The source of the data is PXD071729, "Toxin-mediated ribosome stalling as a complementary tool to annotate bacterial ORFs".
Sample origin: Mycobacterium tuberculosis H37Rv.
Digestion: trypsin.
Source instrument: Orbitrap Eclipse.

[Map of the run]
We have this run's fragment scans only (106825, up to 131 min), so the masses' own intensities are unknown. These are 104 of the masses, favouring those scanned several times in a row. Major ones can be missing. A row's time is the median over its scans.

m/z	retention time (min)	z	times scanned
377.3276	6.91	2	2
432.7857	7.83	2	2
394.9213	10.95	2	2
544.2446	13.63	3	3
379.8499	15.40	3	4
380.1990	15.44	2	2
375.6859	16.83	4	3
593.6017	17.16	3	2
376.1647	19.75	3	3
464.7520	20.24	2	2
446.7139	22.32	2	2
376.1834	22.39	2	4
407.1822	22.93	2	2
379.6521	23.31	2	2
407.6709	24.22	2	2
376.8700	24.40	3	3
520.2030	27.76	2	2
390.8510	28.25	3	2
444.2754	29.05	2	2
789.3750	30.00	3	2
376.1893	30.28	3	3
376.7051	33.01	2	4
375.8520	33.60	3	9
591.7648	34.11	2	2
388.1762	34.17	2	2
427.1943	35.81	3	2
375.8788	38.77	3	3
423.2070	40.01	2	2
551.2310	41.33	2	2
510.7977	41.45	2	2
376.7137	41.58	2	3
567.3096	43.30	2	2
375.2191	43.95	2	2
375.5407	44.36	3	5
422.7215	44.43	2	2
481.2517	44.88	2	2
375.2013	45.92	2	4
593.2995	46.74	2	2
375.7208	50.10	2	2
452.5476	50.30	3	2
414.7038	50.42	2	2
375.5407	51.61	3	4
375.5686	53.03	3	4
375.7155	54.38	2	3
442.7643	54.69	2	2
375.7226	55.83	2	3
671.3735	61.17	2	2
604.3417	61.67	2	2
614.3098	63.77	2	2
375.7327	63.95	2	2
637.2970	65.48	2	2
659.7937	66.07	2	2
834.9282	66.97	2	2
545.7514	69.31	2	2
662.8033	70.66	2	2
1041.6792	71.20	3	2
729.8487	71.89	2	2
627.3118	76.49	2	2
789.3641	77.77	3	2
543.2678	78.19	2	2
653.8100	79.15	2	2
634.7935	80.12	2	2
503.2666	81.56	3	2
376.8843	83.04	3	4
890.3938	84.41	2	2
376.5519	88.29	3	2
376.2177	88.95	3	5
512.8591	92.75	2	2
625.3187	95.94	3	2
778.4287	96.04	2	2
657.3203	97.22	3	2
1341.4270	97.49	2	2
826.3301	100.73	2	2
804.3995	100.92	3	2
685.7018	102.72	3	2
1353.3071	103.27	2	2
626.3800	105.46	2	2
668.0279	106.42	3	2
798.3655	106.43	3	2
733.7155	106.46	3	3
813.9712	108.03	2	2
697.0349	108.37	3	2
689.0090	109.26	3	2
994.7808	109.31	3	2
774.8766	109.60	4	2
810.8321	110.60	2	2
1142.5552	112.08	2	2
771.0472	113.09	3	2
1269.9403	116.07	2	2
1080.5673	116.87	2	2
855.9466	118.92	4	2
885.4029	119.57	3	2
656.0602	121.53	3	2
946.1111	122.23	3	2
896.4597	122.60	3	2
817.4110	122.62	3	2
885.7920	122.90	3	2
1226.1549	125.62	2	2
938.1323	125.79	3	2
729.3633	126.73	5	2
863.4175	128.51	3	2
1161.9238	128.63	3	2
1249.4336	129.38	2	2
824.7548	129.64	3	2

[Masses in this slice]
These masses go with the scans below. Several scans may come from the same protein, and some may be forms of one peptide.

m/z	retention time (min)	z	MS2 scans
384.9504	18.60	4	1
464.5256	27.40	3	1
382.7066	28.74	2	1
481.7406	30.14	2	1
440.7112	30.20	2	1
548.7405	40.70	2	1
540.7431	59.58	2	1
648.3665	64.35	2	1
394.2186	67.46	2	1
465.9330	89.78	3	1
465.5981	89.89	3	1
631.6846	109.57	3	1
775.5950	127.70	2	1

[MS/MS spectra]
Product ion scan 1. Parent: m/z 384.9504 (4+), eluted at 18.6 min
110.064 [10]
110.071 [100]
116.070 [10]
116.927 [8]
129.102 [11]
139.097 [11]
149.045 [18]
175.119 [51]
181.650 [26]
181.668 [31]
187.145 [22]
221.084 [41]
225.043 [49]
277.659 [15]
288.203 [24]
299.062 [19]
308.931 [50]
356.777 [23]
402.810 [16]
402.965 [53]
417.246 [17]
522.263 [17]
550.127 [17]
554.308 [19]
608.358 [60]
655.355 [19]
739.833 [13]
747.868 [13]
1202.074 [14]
Assigned peaks:
y1+: 175.119
y2+: 288.203
y3+: 417.246
y4+: 554.308
y4++: 277.659
y5+: 655.355
y9++: 522.263
imm(H): 110.071
Rank 1: AAHTIHGGHTHELR, very likely
From: Conserved protein (Rv2619c, O06194)

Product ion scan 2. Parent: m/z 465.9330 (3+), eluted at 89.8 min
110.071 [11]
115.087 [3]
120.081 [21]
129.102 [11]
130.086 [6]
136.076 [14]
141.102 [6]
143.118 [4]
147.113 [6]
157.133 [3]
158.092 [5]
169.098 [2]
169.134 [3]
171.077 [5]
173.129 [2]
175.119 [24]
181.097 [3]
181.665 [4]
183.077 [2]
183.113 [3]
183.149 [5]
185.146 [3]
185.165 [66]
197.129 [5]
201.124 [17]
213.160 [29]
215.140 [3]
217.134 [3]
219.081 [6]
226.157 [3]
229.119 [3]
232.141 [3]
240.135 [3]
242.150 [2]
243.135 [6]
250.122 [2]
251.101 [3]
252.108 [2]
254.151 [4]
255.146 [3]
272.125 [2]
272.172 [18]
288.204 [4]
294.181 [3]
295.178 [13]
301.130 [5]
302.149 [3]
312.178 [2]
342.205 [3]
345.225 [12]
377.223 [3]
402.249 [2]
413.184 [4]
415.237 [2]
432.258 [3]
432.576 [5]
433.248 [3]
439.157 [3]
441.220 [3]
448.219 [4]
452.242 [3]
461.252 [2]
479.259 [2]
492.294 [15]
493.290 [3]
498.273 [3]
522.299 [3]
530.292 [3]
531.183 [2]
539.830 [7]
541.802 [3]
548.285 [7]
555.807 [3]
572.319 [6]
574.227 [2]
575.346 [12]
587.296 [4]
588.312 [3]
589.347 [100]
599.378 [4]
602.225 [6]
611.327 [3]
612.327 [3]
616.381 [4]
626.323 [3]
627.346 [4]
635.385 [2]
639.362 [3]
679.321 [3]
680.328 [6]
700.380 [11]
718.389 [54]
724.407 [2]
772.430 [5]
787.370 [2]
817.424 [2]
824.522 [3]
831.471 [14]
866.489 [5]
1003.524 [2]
Assigned peaks:
y1+: 147.113
y2+: 294.181
y4+: 522.299
y5+: 635.385
y6+: 772.430
y11+++: 432.576
b2+: 197.129
y1-H2O+: 129.102
y1-NH3+: 130.086
y9-NH3++: 555.807
y11-H2O++: 639.362
a2+: 169.134
imm(H): 110.071
imm(F): 120.081
Rank 1: VPAQQVHIEVFK picked at isotope +1, likely
From: 3-ketosteroid-9-alpha-monooxygenase, ferredoxin reductase component (hmp, P9WJ93), if the peptide is right

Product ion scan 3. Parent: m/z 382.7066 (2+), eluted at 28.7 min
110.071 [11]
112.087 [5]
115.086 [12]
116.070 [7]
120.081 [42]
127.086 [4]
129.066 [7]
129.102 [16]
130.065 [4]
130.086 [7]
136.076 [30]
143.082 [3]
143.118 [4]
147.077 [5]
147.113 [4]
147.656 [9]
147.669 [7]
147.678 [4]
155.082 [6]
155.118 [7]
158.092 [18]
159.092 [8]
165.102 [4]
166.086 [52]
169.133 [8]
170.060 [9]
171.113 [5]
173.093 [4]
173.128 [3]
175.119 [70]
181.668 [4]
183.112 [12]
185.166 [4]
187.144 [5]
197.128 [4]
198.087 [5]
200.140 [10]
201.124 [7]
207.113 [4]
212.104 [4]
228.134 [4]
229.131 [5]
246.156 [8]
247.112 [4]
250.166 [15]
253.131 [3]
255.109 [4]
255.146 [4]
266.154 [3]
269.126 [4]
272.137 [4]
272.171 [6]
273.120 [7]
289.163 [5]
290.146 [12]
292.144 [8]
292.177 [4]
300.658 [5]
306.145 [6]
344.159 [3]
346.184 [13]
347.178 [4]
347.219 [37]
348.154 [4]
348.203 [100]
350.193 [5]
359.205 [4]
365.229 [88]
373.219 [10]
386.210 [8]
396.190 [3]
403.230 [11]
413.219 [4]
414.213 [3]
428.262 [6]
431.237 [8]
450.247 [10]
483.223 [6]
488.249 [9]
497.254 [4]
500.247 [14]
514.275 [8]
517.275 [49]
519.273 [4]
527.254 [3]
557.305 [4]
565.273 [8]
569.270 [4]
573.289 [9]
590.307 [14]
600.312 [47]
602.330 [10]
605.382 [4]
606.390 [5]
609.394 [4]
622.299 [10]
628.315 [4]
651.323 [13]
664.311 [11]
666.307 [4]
Assigned peaks:
y1+: 175.119
y2+: 289.163
y4+: 431.237
y6+: 651.323
b2+: 171.113
y1-NH3+: 158.092
y2-NH3+: 272.137
y4-NH3+: 414.213
a2+: 143.118
imm(R-NH3): 112.087
imm(Y): 136.076
Rank 1: LGYAANR, very likely
From: Lysylphosphatidylglycerol biosynthesis bifunctional protein LysX (lysX, P9WFU7)

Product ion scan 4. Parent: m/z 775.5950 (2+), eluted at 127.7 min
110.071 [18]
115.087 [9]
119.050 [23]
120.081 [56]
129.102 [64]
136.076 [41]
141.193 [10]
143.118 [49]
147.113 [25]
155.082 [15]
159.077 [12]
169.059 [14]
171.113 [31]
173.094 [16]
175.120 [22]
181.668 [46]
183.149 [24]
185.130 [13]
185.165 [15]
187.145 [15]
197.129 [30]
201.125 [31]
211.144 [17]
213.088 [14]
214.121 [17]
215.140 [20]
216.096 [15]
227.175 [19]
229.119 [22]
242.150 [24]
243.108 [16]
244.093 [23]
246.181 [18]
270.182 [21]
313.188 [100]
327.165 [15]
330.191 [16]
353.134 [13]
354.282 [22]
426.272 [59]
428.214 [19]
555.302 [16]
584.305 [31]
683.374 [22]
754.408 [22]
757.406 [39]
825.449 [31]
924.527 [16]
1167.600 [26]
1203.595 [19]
Assigned peaks: -
Rank 1: not identified

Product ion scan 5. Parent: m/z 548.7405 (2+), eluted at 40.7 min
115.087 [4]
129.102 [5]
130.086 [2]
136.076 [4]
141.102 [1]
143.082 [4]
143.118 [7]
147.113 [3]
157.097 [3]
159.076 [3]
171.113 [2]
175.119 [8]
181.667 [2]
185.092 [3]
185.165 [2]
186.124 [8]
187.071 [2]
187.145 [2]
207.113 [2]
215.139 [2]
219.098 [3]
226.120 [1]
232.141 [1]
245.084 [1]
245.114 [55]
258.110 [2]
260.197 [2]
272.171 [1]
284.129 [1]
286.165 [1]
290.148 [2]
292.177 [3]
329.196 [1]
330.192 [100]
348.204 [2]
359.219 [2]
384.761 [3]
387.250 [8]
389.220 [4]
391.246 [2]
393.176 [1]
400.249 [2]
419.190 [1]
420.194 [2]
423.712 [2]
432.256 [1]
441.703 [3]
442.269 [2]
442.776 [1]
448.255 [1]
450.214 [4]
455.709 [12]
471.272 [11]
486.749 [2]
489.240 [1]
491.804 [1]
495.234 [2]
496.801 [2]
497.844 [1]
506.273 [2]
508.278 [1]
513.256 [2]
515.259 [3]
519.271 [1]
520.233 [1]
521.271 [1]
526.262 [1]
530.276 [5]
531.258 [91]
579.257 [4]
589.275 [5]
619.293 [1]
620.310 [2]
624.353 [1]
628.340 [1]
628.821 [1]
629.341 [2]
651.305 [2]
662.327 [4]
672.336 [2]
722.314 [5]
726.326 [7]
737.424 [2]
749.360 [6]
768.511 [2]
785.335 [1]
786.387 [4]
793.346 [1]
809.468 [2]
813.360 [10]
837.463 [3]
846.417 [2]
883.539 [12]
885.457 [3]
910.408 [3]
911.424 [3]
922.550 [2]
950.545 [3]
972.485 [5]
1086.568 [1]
Assigned peaks:
y1+: 175.119
y2+: 232.141
y4+: 450.214
y5+: 579.257
y6+: 726.326
y7+: 813.360
y8+: 910.408
y8++: 455.709
b2+: 187.071
b3+: 284.129
y5-CH4SO+: 515.259
y6-CH4SO+: 662.327
y7-CH4SO+: 749.360
y8-CH4SO+: 846.417
y8-CH4SO++: 423.712
a2+: 159.076
Rank 1: DAPSFEAM[+15.9949]GR, very likely
From: Siderophore exporter MmpL4 (mmpL4, P9WJV3)

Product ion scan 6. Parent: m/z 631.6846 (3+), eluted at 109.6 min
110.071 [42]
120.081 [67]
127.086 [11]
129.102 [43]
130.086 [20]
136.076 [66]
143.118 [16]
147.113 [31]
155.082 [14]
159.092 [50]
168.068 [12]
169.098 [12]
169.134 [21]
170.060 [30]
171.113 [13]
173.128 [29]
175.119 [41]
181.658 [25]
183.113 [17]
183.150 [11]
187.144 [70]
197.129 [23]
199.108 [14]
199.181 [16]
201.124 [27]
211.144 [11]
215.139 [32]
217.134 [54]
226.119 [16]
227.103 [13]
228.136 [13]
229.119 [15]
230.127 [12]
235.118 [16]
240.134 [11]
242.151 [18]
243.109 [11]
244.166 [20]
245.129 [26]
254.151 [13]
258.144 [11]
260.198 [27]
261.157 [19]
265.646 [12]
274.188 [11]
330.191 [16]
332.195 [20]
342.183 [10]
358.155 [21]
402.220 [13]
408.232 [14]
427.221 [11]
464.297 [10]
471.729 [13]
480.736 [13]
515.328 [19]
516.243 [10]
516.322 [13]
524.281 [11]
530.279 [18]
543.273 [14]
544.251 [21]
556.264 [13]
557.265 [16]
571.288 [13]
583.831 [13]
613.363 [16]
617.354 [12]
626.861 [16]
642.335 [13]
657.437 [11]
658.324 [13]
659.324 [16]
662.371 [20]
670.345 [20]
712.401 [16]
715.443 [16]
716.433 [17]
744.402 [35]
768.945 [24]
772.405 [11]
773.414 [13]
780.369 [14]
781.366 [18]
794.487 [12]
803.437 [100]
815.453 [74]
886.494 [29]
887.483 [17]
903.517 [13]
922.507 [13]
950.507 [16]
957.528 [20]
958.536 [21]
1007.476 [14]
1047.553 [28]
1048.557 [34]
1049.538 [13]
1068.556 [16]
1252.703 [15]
Assigned peaks:
y1+: 147.113
y2+: 260.198
b4++: 230.127
b5+: 530.279
b5++: 265.646
b9++: 480.736
y1-H2O+: 129.102
y1-NH3+: 130.086
b9-H2O++: 471.729
imm(H): 110.071
Rank 1: HALHAVEDSVIM[+15.9949]LTVLK picked at isotope +1, long shot
From: Conserved protein (Rv2619c, O06194), if the peptide is right

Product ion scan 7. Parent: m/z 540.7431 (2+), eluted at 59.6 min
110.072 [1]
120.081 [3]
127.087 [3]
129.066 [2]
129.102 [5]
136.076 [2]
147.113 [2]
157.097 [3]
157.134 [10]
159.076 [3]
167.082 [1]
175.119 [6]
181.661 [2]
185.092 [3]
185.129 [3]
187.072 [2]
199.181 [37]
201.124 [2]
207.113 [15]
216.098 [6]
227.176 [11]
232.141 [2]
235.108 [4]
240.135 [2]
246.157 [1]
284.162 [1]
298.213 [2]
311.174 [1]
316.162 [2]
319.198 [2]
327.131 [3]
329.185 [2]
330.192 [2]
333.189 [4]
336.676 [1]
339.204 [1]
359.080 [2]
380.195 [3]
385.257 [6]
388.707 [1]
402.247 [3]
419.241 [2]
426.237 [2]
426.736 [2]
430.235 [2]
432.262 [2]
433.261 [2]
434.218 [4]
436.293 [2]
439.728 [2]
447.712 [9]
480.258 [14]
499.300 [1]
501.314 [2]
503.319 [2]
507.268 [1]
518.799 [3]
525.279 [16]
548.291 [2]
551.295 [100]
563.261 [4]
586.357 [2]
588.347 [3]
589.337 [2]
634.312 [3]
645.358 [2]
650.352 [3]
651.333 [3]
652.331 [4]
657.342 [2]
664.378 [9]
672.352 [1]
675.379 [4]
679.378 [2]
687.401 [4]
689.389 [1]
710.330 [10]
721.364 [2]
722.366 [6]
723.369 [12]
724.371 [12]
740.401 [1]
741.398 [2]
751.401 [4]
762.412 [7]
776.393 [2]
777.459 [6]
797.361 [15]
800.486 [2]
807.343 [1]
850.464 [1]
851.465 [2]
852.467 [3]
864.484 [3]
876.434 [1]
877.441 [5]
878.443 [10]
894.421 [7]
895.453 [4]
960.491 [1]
Against scan 5, this peptide measures about 15.99 Da lighter. Recurring here: scan 5's b2+, y1+ and y2+. Shifted by that mass: scan 5's y4+ to 434.218, y5+ to 563.261, y6+ to 710.330, y7+ to 797.361, y8+ to 894.421.
Assigned peaks:
y1+: 175.119
y2+: 232.141
y4+: 434.218
y5+: 563.261
y6+: 710.330
y7+: 797.361
y8+: 894.421
y8++: 447.712
b2+: 187.072
a2+: 159.076
imm(F): 120.081
Rank 1: DAPSFEAMGR, very likely
From: Siderophore exporter MmpL4 (mmpL4, P9WJV3)
Another precursor seems to contribute: KPPLPGGDPSSSVLNR, charge 3, m/z 540.96; its peaks: y3+ 402.247, b4+ 436.293, y4+ 501.314, y5+ 588.347, y6+ 675.379, b8+ 762.412

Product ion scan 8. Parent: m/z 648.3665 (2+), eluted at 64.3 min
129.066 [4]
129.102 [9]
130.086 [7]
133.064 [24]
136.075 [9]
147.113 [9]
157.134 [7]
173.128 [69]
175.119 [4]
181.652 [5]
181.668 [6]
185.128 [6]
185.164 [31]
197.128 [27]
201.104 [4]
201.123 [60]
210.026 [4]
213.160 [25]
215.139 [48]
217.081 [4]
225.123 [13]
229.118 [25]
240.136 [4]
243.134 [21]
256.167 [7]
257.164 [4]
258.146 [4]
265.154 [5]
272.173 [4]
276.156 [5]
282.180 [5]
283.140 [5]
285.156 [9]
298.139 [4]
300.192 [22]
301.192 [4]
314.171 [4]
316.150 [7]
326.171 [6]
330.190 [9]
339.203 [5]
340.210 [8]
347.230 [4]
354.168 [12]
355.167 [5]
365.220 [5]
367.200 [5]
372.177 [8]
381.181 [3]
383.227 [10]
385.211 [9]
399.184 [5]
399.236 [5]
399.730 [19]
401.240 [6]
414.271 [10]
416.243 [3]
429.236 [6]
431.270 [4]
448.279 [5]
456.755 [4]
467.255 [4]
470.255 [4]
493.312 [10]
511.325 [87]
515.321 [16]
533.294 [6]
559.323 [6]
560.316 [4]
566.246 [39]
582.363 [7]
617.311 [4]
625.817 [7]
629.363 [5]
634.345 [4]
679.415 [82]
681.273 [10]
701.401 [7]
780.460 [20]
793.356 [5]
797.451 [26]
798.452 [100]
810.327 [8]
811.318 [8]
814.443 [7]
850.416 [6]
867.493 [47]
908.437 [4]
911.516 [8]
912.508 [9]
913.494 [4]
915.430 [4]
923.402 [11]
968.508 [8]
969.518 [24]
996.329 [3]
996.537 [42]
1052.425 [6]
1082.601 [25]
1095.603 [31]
Assigned peaks:
y1+: 147.113
y4+: 414.271
y5+: 511.325
y6+: 582.363
y7+: 679.415
y7++: 340.210
y8+: 780.460
y9+: 867.493
y10+: 996.537
y11+: 1095.603
b2+: 201.123
b3+: 300.192
b4+: 429.236
b6+: 617.311
y1-H2O+: 129.102
y1-NH3+: 130.086
b3-H2O+: 282.180
a2+: 173.128
a4+: 401.240
int. VES-H2O: 298.139
int. VES: 316.150
int. PPGI: 365.220
int. TPAP: 367.200
Rank 1: SIVESTPAPPGIK, near certain
From: Siderophore exporter MmpL4 (mmpL4, P9WJV3)
Another precursor seems to contribute: LVLGNPANPATVK, charge 2, m/z 647.38; its peaks: b2+ 213.160, y3+ 347.230, y5+ 515.321, y6+ 629.363, y8+ 797.451

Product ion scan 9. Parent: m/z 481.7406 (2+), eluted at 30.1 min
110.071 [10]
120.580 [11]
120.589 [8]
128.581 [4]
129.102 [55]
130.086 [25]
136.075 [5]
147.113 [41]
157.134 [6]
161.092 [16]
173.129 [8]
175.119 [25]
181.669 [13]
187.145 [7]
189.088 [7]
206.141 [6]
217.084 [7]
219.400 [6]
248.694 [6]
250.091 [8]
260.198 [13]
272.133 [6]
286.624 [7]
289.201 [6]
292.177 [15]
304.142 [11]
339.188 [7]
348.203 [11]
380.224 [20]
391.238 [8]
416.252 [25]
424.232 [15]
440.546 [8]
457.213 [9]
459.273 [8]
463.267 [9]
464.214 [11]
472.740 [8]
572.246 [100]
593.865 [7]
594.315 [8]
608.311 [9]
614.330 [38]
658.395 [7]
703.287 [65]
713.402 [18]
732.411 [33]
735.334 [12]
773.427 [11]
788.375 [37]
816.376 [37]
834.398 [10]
Assigned peaks:
y1+: 147.113
y2+: 260.198
y3+: 391.238
y7++: 424.232
b2+: 272.133
b4+: 457.213
b5+: 572.246
b5++: 286.624
b6+: 703.287
b7+: 816.376
y1-H2O+: 129.102
y1-NH3+: 130.086
a7+: 788.375
precursor-H2O++: 472.740
Rank 1: DRANDMLK, near certain
From: Siderophore exporter MmpL4 (mmpL4, P9WJV3)

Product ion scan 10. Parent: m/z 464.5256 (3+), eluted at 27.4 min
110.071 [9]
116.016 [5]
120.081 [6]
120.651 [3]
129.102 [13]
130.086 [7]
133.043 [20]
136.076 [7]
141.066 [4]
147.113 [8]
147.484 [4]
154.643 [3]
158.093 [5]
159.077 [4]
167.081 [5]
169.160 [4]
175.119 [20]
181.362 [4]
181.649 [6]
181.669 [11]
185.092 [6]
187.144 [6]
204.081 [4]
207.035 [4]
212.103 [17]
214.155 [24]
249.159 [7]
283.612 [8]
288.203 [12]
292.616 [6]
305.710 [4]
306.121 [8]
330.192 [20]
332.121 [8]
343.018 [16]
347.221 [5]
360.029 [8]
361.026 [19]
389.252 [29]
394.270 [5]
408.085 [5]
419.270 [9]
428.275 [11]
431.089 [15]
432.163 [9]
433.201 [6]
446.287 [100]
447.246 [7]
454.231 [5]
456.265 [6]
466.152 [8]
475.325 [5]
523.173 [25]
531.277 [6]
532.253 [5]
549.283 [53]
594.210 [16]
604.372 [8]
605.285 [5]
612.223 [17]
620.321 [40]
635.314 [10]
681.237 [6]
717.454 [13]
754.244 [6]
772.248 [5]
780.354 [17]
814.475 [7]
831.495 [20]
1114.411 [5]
Assigned peaks:
y1+: 175.119
y2+: 288.203
y3+: 389.252
y4+: 549.283
y5+: 620.321
y6+: 780.354
b6+: 612.223
b7+: 772.248
y1-NH3+: 158.093
y4-H2O+: 531.277
y4-NH3+: 532.253
b3-H2O+: 306.121
b4-H2O+: 466.152
b5-H2O+: 523.173
b6-H2O+: 594.210
b7-H2O+: 754.244
a2+: 159.077
imm(H): 110.071
imm(C(cam)): 133.043
Rank 1: EGHC[+57.0215]GAC[+57.0215]AC[+57.0215]TLR, near certain
From: 3-ketosteroid-9-alpha-monooxygenase, ferredoxin reductase component (hmp, P9WJ93)

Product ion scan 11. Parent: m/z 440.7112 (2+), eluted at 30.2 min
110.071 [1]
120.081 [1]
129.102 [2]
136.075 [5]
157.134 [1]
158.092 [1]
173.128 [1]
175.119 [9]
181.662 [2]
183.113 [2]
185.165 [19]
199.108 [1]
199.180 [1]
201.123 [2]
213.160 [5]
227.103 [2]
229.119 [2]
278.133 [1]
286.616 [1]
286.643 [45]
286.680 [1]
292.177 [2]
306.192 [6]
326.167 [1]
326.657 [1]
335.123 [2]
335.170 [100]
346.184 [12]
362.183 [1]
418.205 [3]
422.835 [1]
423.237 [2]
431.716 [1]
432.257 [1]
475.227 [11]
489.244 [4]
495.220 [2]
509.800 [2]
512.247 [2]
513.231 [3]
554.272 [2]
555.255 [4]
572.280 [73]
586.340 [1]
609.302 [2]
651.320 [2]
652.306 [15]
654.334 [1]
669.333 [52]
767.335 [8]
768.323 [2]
Assigned peaks:
y1+: 175.119
y3+: 418.205
y4+: 489.244
y5+: 652.306
y5++: 326.657
y6+: 767.335
b2+: 229.119
y1-NH3+: 158.092
a2+: 201.123
imm(Y): 136.075
Rank 1: LDYAQDR, very likely
From: 8-oxo-(d)GTP phosphatase (mutT1, P9WIY3)
Another precursor seems to contribute: IVPPEGNR, charge 2, m/z 441.25; its peaks: b2+ 213.160, y3+ 346.184, y4+ 475.227, y5+ 572.280, y6+ 669.333

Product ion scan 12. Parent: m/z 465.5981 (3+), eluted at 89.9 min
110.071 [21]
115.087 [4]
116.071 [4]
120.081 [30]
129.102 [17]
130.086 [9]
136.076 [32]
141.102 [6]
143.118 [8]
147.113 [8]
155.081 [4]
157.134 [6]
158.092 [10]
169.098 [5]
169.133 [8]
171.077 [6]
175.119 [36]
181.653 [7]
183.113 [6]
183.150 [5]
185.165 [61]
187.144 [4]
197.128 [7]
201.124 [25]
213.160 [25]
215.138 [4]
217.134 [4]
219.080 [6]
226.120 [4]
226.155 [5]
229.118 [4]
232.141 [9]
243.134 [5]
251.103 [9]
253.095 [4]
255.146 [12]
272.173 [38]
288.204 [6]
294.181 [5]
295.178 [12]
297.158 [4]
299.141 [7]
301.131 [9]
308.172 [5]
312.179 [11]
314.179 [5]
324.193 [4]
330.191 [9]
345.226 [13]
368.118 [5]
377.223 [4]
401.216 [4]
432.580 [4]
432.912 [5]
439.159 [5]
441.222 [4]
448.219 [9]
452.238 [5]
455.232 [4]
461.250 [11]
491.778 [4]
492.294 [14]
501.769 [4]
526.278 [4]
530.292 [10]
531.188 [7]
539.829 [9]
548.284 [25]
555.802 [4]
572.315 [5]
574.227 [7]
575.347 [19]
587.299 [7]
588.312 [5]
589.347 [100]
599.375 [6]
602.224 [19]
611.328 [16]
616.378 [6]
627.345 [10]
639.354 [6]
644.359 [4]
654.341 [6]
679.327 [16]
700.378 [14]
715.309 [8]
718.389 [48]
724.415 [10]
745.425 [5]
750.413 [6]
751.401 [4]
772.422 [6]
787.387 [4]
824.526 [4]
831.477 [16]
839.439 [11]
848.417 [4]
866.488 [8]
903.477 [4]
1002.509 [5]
Assigned peaks:
y1+: 147.113
y2+: 294.181
y6+: 772.422
b2+: 197.128
b9++: 501.769
y1-H2O+: 129.102
y1-NH3+: 130.086
y8-NH3++: 491.778
y9-NH3++: 555.802
y11-H2O++: 639.354
a2+: 169.133
imm(H): 110.071
imm(F): 120.081
Rank 1: VPAQQVHIEVFK, toss-up
From: 3-ketosteroid-9-alpha-monooxygenase, ferredoxin reductase component (hmp, P9WJ93), if the peptide is right
Another precursor seems to contribute: YHDDAIMFEPR, charge 3, m/z 465.21; its peaks: y1+ 175.119, y2+ 272.173, b2+ 301.131, y3+ 401.216, y4+ 548.284, b5+ 602.224, b6+ 715.309

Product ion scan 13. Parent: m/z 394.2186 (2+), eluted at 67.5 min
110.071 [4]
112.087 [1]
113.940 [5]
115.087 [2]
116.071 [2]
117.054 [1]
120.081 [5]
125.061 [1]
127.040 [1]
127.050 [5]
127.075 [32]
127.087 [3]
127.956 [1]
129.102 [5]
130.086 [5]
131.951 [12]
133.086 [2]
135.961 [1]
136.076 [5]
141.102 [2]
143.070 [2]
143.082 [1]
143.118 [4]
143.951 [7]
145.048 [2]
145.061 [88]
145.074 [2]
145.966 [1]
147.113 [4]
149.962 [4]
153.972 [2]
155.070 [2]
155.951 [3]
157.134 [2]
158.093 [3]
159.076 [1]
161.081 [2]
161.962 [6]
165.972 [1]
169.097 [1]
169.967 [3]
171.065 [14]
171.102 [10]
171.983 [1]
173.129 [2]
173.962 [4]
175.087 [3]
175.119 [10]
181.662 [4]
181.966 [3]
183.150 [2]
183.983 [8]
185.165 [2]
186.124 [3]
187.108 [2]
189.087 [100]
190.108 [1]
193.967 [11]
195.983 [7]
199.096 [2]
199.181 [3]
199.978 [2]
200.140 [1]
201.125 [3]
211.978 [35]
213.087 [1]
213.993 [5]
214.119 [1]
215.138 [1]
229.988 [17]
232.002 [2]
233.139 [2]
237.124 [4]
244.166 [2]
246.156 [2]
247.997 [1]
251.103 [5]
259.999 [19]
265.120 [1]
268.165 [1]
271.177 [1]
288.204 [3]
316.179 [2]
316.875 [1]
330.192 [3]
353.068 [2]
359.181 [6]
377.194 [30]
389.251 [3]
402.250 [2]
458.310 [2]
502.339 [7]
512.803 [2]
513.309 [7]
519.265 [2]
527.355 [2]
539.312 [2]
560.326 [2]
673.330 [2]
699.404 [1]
Assigned peaks: -
Rank 1: unidentified

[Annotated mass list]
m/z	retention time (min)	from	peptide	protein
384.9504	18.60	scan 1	AAHTIHGGHTHELR	Conserved protein (O06194)
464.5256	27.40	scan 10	EGHC[+57.0215]GAC[+57.0215]AC[+57.0215]TLR	hmp
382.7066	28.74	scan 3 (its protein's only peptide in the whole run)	LGYAANR	lysX (rests on one peptide)
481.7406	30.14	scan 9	DRANDMLK	mmpL4
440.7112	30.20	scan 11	LDYAQDR	mutT1
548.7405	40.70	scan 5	DAPSFEAM[+15.9949]GR	mmpL4
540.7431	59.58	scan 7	DAPSFEAMGR	mmpL4
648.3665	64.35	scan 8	SIVESTPAPPGIK	mmpL4
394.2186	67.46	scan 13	not assigned	-
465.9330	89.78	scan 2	VPAQQVHIEVFK picked at isotope +1 (uncertain)	hmp, if the peptide is right
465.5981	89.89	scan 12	VPAQQVHIEVFK (only a guess)	hmp, if the peptide is right
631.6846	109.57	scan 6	HALHAVEDSVIM[+15.9949]LTVLK picked at isotope +1 (only a guess)	Conserved protein (O06194), if the peptide is right
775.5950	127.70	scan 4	not assigned	-

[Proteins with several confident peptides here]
- Scans 5, 7, 8 and 9: 3 peptides of Siderophore exporter MmpL4 (mmpL4, P9WJV3). These scans cover residues 64-73, 167-179 and 512-519 of its 967 residues.